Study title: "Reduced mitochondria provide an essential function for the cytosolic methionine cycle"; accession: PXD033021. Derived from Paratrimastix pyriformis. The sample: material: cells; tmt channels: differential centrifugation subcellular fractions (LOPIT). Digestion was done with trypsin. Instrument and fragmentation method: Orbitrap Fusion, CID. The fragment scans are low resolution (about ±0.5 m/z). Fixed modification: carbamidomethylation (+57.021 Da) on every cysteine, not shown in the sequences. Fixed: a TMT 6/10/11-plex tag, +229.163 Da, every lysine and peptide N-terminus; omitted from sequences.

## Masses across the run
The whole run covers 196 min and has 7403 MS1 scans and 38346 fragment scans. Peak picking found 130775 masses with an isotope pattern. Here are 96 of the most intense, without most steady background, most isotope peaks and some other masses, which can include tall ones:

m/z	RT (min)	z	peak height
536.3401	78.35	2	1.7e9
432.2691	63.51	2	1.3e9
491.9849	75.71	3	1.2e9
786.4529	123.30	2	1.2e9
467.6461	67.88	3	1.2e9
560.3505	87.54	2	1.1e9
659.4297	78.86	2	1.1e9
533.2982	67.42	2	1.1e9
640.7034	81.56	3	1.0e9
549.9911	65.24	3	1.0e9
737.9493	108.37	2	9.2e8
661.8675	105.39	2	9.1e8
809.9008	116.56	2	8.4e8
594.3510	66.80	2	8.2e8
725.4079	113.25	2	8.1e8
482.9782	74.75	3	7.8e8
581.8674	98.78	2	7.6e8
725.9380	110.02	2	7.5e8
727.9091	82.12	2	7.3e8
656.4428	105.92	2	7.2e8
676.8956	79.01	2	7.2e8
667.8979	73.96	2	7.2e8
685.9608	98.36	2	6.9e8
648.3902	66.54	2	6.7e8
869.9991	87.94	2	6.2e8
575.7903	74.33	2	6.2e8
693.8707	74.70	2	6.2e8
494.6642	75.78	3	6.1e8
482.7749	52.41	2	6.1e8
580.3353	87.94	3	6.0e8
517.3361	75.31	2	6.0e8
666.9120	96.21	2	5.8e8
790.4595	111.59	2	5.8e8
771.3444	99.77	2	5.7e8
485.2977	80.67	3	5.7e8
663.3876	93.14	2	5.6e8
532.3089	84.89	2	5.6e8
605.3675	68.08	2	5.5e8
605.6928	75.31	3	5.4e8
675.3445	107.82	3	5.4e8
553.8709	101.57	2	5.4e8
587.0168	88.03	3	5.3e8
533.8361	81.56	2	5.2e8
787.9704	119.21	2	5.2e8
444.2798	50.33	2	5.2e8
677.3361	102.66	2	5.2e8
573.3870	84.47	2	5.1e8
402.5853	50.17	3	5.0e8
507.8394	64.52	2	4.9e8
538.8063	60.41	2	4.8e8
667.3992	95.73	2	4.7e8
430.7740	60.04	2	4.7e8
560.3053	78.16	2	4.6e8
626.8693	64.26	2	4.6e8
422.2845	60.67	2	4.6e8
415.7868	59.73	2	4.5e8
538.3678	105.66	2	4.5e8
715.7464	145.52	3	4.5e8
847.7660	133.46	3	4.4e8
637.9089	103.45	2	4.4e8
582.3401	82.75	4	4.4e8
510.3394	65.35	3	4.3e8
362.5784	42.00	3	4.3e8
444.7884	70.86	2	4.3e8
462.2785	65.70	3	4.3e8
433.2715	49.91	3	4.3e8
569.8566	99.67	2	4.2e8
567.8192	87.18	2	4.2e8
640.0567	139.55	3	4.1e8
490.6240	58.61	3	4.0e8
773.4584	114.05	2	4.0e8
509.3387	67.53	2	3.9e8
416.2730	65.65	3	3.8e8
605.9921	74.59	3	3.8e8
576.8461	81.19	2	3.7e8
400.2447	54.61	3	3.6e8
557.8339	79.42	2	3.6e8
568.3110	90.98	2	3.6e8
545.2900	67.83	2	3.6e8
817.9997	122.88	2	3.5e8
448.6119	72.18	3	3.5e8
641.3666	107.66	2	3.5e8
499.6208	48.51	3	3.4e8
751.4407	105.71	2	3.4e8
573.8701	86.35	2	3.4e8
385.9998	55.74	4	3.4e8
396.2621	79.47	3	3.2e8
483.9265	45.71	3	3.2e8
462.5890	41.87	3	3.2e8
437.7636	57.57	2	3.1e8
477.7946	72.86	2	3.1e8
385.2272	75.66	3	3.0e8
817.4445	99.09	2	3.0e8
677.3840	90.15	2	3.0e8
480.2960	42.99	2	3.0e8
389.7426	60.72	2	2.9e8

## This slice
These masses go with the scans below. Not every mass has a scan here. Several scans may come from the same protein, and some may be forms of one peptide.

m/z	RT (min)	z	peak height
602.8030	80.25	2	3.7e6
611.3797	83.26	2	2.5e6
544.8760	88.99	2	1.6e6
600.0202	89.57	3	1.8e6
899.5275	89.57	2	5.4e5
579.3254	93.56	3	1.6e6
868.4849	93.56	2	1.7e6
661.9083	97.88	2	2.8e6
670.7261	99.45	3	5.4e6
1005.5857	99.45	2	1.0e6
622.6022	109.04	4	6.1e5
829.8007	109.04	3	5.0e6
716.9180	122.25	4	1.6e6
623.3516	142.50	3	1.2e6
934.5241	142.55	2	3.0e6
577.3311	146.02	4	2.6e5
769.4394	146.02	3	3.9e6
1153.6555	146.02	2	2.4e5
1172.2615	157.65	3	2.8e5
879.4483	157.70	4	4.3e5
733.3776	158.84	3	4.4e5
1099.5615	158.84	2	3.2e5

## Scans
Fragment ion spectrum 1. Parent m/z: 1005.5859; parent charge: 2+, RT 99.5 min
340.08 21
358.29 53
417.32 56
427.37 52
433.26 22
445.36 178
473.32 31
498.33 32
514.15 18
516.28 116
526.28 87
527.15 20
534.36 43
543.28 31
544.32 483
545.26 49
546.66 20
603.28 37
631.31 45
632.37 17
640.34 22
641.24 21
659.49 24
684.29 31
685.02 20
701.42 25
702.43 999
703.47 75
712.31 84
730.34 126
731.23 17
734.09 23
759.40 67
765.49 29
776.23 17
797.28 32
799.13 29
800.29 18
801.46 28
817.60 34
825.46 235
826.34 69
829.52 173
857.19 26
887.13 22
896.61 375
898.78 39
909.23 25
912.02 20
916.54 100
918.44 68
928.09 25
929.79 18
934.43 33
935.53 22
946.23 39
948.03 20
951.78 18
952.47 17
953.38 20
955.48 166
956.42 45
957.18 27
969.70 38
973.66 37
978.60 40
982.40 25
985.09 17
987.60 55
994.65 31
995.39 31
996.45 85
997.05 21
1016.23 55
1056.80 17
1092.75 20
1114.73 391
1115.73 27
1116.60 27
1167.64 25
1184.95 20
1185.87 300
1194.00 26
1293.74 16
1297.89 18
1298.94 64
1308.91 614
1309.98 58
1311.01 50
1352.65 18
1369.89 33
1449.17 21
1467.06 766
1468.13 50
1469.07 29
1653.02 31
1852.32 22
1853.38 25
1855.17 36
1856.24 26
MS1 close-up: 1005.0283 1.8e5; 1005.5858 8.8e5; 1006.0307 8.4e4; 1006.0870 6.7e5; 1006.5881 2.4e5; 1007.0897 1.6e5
Proposed sequence: QSVPAIAPVTDPATGK, firm
Source protein: WD40 repeat protein (PAPYR_3362, A0ABQ8UMF2)
Labelled peaks: [(433.26, "y2 +GK"), (534.36, "y3 +T"), (702.43, "y5 +PA"), (817.60, "y6 +D"), (918.44, "y7 +T"), (1114.73, "y9 +PV"), (1185.87, "y10 +A"), (1298.94, "y11 +I"), (1369.89, "y12 +A"), (1467.06, "y13 +P"), (734.09, "y13^2"), (1653.02, "y15 +SV"), (445.36, "b2 +QS"), (544.32, "b3 +V"), (712.31, "b5 +PA"), (825.46, "b6 +I"), (896.61, "b7 +A"), (1092.75, "b9 +PV"), (1308.91, "b11 +TD"), (1167.64, "y10-H2O"), (427.37, "b2-H2O"), (526.28, "b3-H2O"), (417.32, "a2"), (516.28, "a3 or y3-H2O"), (996.45, "precursor-H2O^2"), (527.15, "b3-H2O isotope"), (545.26, "b3 isotope"), (703.47, "y5 isotope"), (826.34, "b6 isotope"), (1115.73, "y9 isotope"), (1309.98, "b11 isotope"), (1468.13, "y13 isotope")]

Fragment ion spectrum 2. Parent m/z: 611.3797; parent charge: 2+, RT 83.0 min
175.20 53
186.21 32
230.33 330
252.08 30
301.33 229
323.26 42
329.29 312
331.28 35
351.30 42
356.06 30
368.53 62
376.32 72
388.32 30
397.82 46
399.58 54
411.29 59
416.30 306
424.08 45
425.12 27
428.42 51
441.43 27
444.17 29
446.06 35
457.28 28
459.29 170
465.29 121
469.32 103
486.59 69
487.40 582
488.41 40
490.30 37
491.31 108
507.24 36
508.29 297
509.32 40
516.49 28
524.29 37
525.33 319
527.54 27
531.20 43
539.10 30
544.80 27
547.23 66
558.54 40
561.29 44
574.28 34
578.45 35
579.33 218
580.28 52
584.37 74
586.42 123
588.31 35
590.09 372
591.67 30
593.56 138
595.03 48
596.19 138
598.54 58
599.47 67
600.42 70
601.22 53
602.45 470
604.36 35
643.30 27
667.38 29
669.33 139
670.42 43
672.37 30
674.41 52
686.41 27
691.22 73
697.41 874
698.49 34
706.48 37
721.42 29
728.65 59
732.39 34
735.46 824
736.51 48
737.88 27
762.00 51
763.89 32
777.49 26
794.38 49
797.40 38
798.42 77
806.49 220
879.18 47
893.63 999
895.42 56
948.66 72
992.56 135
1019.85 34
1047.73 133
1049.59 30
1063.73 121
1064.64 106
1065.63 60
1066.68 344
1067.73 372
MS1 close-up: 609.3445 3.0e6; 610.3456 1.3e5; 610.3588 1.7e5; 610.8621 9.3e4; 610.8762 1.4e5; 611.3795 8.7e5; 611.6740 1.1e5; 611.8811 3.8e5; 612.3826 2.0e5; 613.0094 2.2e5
Proposed sequence: VSAPLPPGVR, firm
Source protein: WD40 repeat protein (PAPYR_3362, A0ABQ8UMF2)
Labelled peaks: [(175.20, "y1 +R"), (331.28, "y3 +GV"), (428.42, "y4 +P"), (525.33, "y5 +P"), (735.46, "y7 +PL"), (806.49, "y8 +A"), (893.63, "y9 +S"), (329.29, "b1 +V"), (416.30, "b2 +S"), (487.40, "b3 +A"), (584.37, "b4 +P"), (697.41, "b5 +L"), (948.66, "b8 +PPG"), (1047.73, "b9 +V"), (411.29, "y4-NH3"), (508.29, "y5-NH3"), (469.32, "b3-H2O"), (301.33, "a1"), (388.32, "a2"), (459.29, "a3"), (602.45, "precursor-H2O^2"), (488.41, "b3 isotope"), (509.32, "y5-NH3 isotope"), (698.49, "b5 isotope"), (736.51, "y7 isotope")]

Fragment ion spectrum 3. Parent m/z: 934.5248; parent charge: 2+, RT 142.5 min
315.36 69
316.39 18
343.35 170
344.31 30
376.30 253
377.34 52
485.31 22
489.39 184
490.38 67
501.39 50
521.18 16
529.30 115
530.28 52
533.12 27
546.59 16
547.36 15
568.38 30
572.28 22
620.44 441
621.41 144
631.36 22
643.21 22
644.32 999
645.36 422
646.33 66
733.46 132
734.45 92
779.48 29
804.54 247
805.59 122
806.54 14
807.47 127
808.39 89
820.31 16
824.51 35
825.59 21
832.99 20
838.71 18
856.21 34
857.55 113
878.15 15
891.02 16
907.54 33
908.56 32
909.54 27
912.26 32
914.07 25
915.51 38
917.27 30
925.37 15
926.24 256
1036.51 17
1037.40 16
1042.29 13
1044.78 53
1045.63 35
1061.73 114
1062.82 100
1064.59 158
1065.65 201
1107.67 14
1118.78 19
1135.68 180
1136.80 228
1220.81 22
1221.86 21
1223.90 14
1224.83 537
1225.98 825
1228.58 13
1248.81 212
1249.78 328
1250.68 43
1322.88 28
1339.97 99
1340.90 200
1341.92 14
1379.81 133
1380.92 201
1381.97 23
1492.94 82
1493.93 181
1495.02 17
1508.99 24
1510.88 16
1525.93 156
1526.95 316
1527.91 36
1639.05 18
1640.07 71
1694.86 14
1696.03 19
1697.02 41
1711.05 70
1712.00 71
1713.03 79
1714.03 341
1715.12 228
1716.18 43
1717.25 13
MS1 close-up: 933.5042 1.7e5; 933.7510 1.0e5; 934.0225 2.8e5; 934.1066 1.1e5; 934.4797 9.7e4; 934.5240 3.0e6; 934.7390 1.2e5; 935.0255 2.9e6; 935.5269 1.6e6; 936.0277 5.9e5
Proposed sequence: LWDYQEAIMLK, firm
Source protein: WD40 repeat protein (PAPYR_3362, A0ABQ8UMF2)
Labelled peaks: [(376.30, "y1 +K"), (489.39, "y2 +L"), (620.44, "y3 +M"), (733.46, "y4 +I"), (804.54, "y5 +A"), (1061.73, "y7 +QE"), (1224.83, "y8 +Y"), (1339.97, "y9 +D"), (1525.93, "y10 +W"), (343.35, "b1 +L"), (529.30, "b2 +W"), (644.32, "b3 +D"), (807.47, "b4 +Y"), (1064.59, "b6 +QE"), (1135.68, "b7 +A"), (1248.81, "b8 +I"), (1379.81, "b9 +M"), (1492.94, "b10 +L"), (315.36, "a1"), (501.39, "a2"), (779.48, "a4"), (907.54, "a5"), (1220.81, "a8"), (377.34, "y1 isotope"), (490.38, "y2 isotope"), (530.28, "b2 isotope"), (621.41, "y3 isotope"), (645.36, "b3 isotope"), (805.59, "y5 isotope")]

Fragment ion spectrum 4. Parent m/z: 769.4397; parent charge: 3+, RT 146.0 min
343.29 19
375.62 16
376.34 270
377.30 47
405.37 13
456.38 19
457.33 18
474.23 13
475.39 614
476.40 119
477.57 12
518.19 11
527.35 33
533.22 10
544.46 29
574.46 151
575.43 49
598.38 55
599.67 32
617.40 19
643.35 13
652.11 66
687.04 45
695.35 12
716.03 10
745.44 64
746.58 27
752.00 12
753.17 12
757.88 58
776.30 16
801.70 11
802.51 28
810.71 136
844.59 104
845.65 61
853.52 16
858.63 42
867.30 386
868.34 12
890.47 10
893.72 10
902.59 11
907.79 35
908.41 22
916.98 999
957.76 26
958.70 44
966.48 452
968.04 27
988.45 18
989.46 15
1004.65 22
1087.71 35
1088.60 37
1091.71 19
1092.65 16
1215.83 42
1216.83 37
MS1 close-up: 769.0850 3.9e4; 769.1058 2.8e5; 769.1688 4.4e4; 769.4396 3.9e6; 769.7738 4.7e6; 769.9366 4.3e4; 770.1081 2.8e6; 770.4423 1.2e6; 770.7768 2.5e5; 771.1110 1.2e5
Proposed sequence: LLAAFVNEQSSDDLVVK, firm
Source protein: Sperm-associated antigen 6 (PAPYR_1428, A0ABQ8USW8)
Labelled peaks: [(376.34, "y1 +K"), (475.39, "y2 +V"), (574.46, "y3 +V"), (802.51, "y5 +DL"), (1004.65, "y7 +SD"), (527.35, "b3 +LLA"), (598.38, "b4 +A"), (745.44, "b5 +F"), (844.59, "b6 +V"), (958.70, "b7 +N"), (1087.71, "b8 +E"), (544.46, "b8^2"), (1215.83, "b9 +Q"), (652.11, "b10^2 +S"), (810.71, "b13^2 +SDD"), (867.30, "b14^2 +L"), (916.98, "b15^2 +V"), (966.48, "b16^2 +V"), (377.30, "y1 isotope"), (476.40, "y2 isotope"), (575.43, "y3 isotope"), (746.58, "b5 isotope"), (845.65, "b6 isotope"), (1216.83, "b9 isotope")]

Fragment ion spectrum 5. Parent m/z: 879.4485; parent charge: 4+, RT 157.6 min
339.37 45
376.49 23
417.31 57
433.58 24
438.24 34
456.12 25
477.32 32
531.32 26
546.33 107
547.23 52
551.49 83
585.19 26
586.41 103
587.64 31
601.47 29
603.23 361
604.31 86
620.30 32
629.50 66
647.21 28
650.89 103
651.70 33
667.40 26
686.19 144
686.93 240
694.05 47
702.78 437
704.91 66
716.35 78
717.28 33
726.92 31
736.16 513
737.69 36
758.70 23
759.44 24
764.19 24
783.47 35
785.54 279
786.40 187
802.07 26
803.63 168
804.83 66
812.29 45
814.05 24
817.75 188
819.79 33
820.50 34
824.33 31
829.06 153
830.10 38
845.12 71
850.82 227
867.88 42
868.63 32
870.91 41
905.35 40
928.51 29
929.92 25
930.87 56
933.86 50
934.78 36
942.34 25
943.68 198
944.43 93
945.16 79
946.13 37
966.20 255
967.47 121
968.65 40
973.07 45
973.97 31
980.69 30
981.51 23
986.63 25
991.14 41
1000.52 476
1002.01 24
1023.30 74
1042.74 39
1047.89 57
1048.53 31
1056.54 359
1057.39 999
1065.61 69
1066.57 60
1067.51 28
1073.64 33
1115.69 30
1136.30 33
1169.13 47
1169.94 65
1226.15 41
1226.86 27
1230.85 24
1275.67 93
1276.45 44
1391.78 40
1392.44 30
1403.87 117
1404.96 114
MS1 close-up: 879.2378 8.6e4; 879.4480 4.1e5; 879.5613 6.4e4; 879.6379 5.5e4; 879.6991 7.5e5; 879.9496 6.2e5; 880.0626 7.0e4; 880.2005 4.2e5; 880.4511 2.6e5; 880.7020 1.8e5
Proposed sequence: LASHSDEMAEAVVSNDILPQLVYSLGEQNR, firm
Source protein: Sperm-associated antigen 6 (PAPYR_1428, A0ABQ8USW8)
Labelled peaks: [(417.31, "y3 +QNR"), (546.33, "y4 +E"), (603.23, "y5 +G"), (716.35, "y6 +L"), (803.63, "y7 +S"), (1065.61, "y9 +VY"), (1403.87, "y12 +PQL"), (702.78, "y12^2"), (650.89, "b10^2"), (686.19, "b11^2 +A"), (736.16, "b12^2 +V"), (829.06, "b14^2 +VS"), (943.68, "b16^2 +ND"), (1056.54, "b18^2 +IL"), (586.41, "b9^2 or y5-NH3"), (785.54, "b13^2 or y7-H2O"), (547.23, "y4 isotope"), (604.31, "y5 isotope"), (717.28, "y6 isotope"), (804.83, "y7 isotope"), (1404.96, "y12 isotope")]

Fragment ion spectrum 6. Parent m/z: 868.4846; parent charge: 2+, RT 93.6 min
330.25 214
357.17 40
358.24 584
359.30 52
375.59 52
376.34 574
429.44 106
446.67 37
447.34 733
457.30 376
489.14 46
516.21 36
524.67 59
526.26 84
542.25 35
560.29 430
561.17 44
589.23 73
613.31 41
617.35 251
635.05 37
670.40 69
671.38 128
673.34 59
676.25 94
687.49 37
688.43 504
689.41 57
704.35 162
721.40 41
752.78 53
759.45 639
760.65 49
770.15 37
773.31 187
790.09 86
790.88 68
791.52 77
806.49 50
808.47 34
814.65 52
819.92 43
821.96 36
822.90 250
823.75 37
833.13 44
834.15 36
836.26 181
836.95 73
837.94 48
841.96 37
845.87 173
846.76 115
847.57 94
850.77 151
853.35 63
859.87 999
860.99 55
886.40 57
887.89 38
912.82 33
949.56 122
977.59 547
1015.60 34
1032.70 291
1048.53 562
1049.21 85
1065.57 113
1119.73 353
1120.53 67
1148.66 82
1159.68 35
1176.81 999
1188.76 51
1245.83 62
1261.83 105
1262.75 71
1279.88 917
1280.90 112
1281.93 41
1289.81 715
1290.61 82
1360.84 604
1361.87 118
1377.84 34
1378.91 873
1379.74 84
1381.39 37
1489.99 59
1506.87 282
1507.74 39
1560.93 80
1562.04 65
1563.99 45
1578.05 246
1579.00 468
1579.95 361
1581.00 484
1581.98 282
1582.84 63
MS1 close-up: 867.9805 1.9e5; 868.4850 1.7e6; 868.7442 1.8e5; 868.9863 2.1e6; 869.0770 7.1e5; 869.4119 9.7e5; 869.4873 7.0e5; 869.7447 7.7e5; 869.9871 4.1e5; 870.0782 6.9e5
Proposed sequence: QVCSCLAQIAK, firm
Source protein: Sperm-associated antigen 6 (PAPYR_1428, A0ABQ8USW8)
Labelled peaks: [(376.34, "y1 +K"), (447.34, "y2 +A"), (688.43, "y4 +QI"), (759.45, "y5 +A"), (1032.70, "y7 +CL"), (1119.73, "y8 +S"), (1279.88, "y9 +C"), (1378.91, "y10 +V"), (358.24, "b1 +Q"), (457.30, "b2 +V"), (617.35, "b3 +C"), (704.35, "b4 +S"), (977.59, "b6 +CL"), (1048.53, "b7 +A"), (1176.81, "b8 +Q"), (1289.81, "b9 +I"), (1360.84, "b10 +A"), (671.38, "y4-NH3"), (1015.60, "y7-NH3"), (687.49, "b4-NH3"), (1159.68, "b8-NH3"), (330.25, "a1"), (676.25, "a4"), (949.56, "a6"), (1148.66, "a8"), (429.44, "a2 or y2-H2O"), (560.29, "y3 or y8^2"), (1261.83, "y9-H2O or a9"), (859.87, "precursor-H2O^2"), (689.41, "y4 isotope"), (760.65, "y5 isotope"), (1280.90, "y9 isotope"), (1290.61, "b9 isotope"), (1361.87, "b10 isotope"), (1379.74, "y10 isotope")]

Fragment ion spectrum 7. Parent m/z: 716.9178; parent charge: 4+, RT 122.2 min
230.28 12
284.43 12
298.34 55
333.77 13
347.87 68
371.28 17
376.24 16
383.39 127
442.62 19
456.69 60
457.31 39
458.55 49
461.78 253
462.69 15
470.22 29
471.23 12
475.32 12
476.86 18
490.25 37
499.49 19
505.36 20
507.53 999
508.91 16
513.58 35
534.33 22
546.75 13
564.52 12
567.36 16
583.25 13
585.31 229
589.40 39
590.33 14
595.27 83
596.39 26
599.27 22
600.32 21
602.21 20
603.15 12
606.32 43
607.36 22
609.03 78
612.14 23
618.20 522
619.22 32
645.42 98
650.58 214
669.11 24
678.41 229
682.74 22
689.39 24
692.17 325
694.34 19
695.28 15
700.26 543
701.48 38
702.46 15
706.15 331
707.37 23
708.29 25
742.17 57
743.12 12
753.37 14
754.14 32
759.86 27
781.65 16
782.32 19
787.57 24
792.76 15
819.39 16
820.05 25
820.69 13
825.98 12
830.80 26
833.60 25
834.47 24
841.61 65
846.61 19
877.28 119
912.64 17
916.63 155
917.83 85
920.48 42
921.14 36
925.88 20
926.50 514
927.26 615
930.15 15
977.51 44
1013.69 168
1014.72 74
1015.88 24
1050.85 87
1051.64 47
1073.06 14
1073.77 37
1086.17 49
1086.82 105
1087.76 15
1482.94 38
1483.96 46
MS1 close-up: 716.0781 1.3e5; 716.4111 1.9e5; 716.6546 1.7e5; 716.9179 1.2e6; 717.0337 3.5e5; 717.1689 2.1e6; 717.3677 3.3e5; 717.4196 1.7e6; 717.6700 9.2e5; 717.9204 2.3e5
Proposed sequence: VEHVAFLKPTGDVPPVMVTLTR, firm
Source protein: WD40 repeat protein (PAPYR_3362, A0ABQ8UMF2)
Labelled peaks: [(490.25, "y4"), (589.40, "y5 +V"), (916.63, "y8 +PVM"), (1013.69, "y9 +P"), (507.53, "y9^2"), (1482.94, "y14"), (742.17, "y14^2"), (1050.85, "y17^2 +FLK"), (1086.17, "y18^2 +A"), (458.55, "b2 +VE"), (595.27, "b3 +H"), (298.34, "b3^2"), (347.87, "b4^2 +V"), (383.39, "b5^2 +A"), (513.58, "b7^2 +FL"), (692.17, "b8^2 +K"), (877.28, "b12^2"), (585.31, "b12^3"), (926.50, "b13^2 +V"), (618.20, "b13^3"), (650.58, "b14^3 +P"), (590.33, "y5 isotope"), (596.39, "b3 isotope"), (1014.72, "y9 isotope")]

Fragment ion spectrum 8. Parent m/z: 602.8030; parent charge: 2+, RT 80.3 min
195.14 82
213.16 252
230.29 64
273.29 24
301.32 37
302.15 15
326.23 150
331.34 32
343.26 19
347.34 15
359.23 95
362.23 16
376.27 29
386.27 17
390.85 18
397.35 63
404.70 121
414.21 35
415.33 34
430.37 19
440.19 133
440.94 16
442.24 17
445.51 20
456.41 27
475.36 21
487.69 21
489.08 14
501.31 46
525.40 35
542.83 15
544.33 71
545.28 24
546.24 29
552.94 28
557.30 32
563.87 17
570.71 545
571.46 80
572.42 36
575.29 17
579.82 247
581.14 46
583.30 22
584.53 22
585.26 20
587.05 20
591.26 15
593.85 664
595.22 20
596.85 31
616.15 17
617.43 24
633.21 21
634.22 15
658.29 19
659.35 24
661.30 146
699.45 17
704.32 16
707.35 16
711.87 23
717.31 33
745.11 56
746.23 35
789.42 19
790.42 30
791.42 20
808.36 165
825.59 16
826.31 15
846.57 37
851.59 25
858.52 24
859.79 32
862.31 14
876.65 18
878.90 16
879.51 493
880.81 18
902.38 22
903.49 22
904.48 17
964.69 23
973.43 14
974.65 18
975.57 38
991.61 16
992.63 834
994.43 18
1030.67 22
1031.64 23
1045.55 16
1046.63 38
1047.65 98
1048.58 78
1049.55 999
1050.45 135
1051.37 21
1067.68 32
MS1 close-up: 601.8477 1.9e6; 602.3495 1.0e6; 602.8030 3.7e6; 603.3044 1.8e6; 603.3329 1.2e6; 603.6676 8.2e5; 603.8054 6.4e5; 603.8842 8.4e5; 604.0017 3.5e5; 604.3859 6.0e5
Proposed sequence: EAACFALGH, firm
Source protein: Sperm-associated antigen 6 (PAPYR_1428, A0ABQ8USW8)
Labelled peaks: [(213.16, "y2 +GH"), (326.23, "y3 +L"), (397.35, "y4 +A"), (544.33, "y5 +F"), (846.57, "y8 +AAC"), (359.23, "b1 +E"), (501.31, "b3 +AA"), (661.30, "b4 +C"), (808.36, "b5 +F"), (879.51, "b6 +A"), (992.63, "b7 +L"), (1049.55, "b8 +G"), (195.14, "y2-H2O"), (790.42, "b5-H2O"), (1031.64, "b8-H2O"), (331.34, "a1"), (593.85, "precursor-H2O^2"), (545.28, "y5 isotope"), (1050.45, "b8 isotope")]

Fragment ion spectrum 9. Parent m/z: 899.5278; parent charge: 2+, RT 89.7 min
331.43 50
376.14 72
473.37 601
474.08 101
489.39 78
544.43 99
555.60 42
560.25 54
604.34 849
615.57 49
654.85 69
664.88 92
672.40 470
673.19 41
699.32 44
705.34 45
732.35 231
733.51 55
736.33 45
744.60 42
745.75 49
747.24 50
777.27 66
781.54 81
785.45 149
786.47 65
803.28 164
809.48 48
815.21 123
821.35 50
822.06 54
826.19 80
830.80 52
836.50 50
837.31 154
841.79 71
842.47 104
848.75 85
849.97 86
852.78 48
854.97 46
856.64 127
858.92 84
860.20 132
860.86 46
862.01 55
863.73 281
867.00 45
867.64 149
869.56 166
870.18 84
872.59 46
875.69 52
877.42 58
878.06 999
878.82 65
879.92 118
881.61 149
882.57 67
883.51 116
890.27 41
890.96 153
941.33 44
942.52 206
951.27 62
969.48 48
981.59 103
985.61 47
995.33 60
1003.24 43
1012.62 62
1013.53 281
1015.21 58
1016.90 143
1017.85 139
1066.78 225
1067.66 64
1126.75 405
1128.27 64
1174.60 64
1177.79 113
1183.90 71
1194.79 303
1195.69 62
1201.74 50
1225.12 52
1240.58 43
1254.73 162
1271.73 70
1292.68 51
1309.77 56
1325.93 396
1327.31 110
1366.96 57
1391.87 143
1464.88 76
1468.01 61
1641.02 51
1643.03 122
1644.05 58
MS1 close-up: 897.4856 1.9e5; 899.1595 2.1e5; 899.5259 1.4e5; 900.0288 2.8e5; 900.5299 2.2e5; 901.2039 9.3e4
Proposed sequence: TTGDQPLAIGAAPK, firm
Source protein: WD40 repeat protein (PAPYR_3362, A0ABQ8UMF2)
Labelled peaks: [(376.14, "y1 +K"), (473.37, "y2 +P"), (544.43, "y3 +A"), (615.57, "y4 +A"), (672.40, "y5 +G"), (785.45, "y6 +I"), (856.64, "y7 +A"), (1066.78, "y9 +PL"), (1194.79, "y10 +Q"), (1309.77, "y11 +D"), (1366.96, "y12 +G"), (1468.01, "y13 +T"), (331.43, "b1 +T"), (489.39, "b3 +TG"), (604.34, "b4 +D"), (732.35, "b5 +Q"), (942.52, "b7 +PL"), (1013.53, "b8 +A"), (1126.75, "b9 +I"), (1254.73, "b11 +GA"), (1325.93, "b12 +A"), (1177.79, "y10-NH3"), (985.61, "a8"), (733.51, "b5 isotope"), (786.47, "y6 isotope"), (1067.66, "y9 isotope"), (1195.69, "y10 isotope")]

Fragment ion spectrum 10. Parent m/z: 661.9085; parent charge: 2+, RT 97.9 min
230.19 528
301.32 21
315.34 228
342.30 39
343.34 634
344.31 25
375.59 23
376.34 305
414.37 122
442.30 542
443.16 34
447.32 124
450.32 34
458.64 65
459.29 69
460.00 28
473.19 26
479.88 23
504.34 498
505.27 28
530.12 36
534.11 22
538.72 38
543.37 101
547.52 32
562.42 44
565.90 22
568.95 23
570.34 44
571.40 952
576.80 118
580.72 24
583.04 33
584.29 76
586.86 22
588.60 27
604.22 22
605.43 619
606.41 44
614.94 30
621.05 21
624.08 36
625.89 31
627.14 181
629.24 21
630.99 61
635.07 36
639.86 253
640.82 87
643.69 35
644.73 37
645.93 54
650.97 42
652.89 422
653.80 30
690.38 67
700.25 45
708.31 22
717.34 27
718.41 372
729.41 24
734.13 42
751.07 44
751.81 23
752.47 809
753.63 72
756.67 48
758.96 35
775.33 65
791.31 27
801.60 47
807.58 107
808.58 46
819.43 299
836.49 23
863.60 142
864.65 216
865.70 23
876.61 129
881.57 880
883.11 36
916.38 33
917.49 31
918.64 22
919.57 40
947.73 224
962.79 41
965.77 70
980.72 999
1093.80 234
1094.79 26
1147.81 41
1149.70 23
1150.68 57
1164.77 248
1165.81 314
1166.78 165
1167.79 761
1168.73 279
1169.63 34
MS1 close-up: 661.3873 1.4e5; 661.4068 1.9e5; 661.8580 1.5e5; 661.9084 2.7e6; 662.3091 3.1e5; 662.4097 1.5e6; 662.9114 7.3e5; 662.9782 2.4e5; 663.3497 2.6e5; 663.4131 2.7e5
Proposed sequence: LVEFTGAK, firm
Source protein: K+ channel tetramerization subfamily protein (PAPYR_6310, A0ABQ8UHZ4)
Labelled peaks: [(376.34, "y1 +K"), (447.32, "y2 +A"), (504.34, "y3 +G"), (605.43, "y4 +T"), (752.47, "y5 +F"), (881.57, "y6 +E"), (980.72, "y7 +V"), (343.34, "b1 +L"), (442.30, "b2 +V"), (571.40, "b3 +E"), (718.41, "b4 +F"), (819.43, "b5 +T"), (876.61, "b6 +G"), (947.73, "b7 +A"), (863.60, "y6-H2O"), (801.60, "b5-H2O"), (315.34, "a1"), (414.37, "a2"), (543.37, "a3"), (919.57, "a7"), (652.89, "precursor-H2O^2"), (443.16, "b2 isotope"), (505.27, "y3 isotope"), (606.41, "y4 isotope"), (753.63, "y5 isotope")]

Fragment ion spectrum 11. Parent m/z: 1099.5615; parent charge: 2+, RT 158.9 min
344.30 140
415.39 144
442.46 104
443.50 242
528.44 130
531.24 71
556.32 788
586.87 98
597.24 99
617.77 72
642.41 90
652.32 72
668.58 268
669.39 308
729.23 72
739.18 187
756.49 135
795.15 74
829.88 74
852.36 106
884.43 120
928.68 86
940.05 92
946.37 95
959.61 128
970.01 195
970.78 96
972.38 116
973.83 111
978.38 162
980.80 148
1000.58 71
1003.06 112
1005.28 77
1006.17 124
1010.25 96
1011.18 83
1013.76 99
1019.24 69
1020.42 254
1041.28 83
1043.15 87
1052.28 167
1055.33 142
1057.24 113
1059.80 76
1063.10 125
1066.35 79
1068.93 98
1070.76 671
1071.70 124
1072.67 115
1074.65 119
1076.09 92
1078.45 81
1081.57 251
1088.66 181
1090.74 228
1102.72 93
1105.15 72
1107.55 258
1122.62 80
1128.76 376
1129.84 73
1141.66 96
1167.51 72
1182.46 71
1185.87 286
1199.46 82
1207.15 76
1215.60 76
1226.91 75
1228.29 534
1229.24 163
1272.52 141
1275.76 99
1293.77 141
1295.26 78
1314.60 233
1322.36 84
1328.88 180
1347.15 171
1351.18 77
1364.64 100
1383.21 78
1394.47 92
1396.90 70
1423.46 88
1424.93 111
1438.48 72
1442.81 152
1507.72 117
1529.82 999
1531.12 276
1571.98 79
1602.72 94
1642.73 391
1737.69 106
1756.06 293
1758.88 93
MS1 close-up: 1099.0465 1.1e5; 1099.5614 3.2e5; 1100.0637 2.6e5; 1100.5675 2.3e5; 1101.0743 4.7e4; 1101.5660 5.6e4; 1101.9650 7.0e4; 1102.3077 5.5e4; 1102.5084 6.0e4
Proposed sequence: NVLLSQEDSMLAAMFSGR, firm
Source protein: K+ channel tetramerization subfamily protein (PAPYR_6310, A0ABQ8UHZ4)
Labelled peaks: [(597.24, "y5"), (668.58, "y6 +A"), (852.36, "y8 +LA"), (1070.76, "y10 +SM"), (1185.87, "y11 +D"), (1314.60, "y12 +E"), (1442.81, "y13 +Q"), (1529.82, "y14 +S"), (1642.73, "y15 +L"), (1756.06, "y16 +L"), (344.30, "b1 +N"), (443.50, "b2 +V"), (556.32, "b3 +L"), (669.39, "b4 +L"), (1013.76, "b7 +SQE"), (1128.76, "b8 +D"), (1215.60, "b9 +S"), (1531.12, "b12 +MLA"), (1167.51, "y11-H2O"), (1328.88, "b10-H2O"), (415.39, "a2"), (528.44, "a3"), (756.49, "b5 or y14-H2O^2"), (1090.74, "precursor-H2O^2"), (1071.70, "y10 isotope"), (1129.84, "b8 isotope")]

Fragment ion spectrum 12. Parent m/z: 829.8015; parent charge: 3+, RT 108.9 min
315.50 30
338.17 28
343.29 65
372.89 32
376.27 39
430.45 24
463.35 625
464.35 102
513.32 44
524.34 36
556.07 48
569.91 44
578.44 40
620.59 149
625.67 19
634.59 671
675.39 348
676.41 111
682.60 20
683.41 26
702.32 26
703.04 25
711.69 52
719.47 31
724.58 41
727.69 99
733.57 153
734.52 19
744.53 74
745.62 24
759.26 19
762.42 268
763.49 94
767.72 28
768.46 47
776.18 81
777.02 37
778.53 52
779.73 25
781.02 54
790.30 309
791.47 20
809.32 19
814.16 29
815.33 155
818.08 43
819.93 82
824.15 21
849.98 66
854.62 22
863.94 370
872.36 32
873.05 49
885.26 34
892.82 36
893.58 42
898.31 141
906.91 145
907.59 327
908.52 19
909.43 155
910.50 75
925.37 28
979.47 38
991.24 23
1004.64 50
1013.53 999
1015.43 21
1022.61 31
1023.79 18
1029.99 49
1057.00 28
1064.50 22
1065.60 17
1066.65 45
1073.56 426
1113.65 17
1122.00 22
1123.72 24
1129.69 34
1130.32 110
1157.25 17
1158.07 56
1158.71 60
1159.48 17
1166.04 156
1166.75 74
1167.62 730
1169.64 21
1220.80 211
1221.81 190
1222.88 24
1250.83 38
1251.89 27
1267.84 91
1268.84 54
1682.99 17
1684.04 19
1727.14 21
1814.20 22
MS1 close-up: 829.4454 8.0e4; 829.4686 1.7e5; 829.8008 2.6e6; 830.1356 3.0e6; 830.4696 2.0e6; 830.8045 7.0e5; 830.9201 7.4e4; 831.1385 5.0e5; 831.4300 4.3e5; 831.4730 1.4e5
Proposed sequence: ISTGRPPSLEPTLFSPDSK, firm
Source protein: WD40 repeat protein (PAPYR_3362, A0ABQ8UMF2)
Labelled peaks: [(376.27, "y1 +K"), (463.35, "y2 +S"), (578.44, "y3 +D"), (675.39, "y4 +P"), (338.17, "y4^2"), (762.42, "y5 +S"), (909.43, "y6 +F"), (1022.61, "y7 +L"), (1123.72, "y8 +T"), (1220.80, "y9 +P"), (1073.56, "y18^2"), (343.29, "b1 +I"), (430.45, "b2 +S"), (744.53, "b5 +TGR"), (569.91, "b9^2"), (1267.84, "b10 +E"), (634.59, "b10^2"), (733.57, "b12^2 +PT"), (790.30, "b13^2 +L"), (906.91, "b15^2 +FS"), (1013.53, "b17^2 +PD"), (781.02, "b13-H2O^2"), (898.31, "b15-H2O^2"), (815.33, "y13-H2O^2 or y13-NH3^2"), (464.35, "y2 isotope"), (676.41, "y4 isotope"), (745.62, "b5 isotope"), (763.49, "y5 isotope"), (910.50, "y6 isotope"), (1023.79, "y7 isotope"), (1221.81, "y9 isotope"), (1268.84, "b10 isotope")]

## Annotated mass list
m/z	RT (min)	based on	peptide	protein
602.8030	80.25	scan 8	EAACFALGH	Sperm-associated antigen 6 (A0ABQ8USW8)
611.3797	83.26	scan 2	VSAPLPPGVR	WD40 repeat protein (A0ABQ8UMF2)
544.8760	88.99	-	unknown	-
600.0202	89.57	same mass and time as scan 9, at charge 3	TTGDQPLAIGAAPK	WD40 repeat protein (A0ABQ8UMF2)
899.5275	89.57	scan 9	TTGDQPLAIGAAPK	WD40 repeat protein (A0ABQ8UMF2)
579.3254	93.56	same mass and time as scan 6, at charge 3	QVCSCLAQIAK	Sperm-associated antigen 6 (A0ABQ8USW8)
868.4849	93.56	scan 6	QVCSCLAQIAK	Sperm-associated antigen 6 (A0ABQ8USW8)
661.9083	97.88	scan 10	LVEFTGAK	K+ channel tetramerization subfamily protein (A0ABQ8UHZ4)
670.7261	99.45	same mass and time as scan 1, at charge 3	QSVPAIAPVTDPATGK	WD40 repeat protein (A0ABQ8UMF2)
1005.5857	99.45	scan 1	QSVPAIAPVTDPATGK	WD40 repeat protein (A0ABQ8UMF2)
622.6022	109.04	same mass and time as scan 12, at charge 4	ISTGRPPSLEPTLFSPDSK	WD40 repeat protein (A0ABQ8UMF2)
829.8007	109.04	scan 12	ISTGRPPSLEPTLFSPDSK	WD40 repeat protein (A0ABQ8UMF2)
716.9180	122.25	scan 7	VEHVAFLKPTGDVPPVMVTLTR	WD40 repeat protein (A0ABQ8UMF2)
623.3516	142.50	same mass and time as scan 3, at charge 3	LWDYQEAIMLK	WD40 repeat protein (A0ABQ8UMF2)
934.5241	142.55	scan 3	LWDYQEAIMLK	WD40 repeat protein (A0ABQ8UMF2)
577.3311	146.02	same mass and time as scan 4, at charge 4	LLAAFVNEQSSDDLVVK	Sperm-associated antigen 6 (A0ABQ8USW8)
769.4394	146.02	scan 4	LLAAFVNEQSSDDLVVK	Sperm-associated antigen 6 (A0ABQ8USW8)
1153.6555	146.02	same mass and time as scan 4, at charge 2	LLAAFVNEQSSDDLVVK	Sperm-associated antigen 6 (A0ABQ8USW8)
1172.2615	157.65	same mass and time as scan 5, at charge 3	LASHSDEMAEAVVSNDILPQLVYSLGEQNR	Sperm-associated antigen 6 (A0ABQ8USW8)
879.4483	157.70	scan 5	LASHSDEMAEAVVSNDILPQLVYSLGEQNR	Sperm-associated antigen 6 (A0ABQ8USW8)
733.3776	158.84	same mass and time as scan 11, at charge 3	NVLLSQEDSMLAAMFSGR	K+ channel tetramerization subfamily protein (A0ABQ8UHZ4)
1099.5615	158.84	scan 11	NVLLSQEDSMLAAMFSGR	K+ channel tetramerization subfamily protein (A0ABQ8UHZ4)

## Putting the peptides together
- Scans 1, 2, 3, 7, 9 and 12: 6 peptides of WD40 repeat protein (PAPYR_3362, A0ABQ8UMF2). These scans cover residues 7-25, 80-90, 218-243, 252-265 and 418-439 of its 486 residues.
- Scans 4, 5, 6 and 8: 4 peptides of Sperm-associated antigen 6 (PAPYR_1428, A0ABQ8USW8). These scans cover residues 67-96, 142-150, 227-237 and 382-398 of its 506 residues.
- Scans 10 and 11: 2 peptides of K+ channel tetramerization subfamily protein (PAPYR_6310, A0ABQ8UHZ4). These scans cover residues 97-114 and 191-198 of its 349 residues.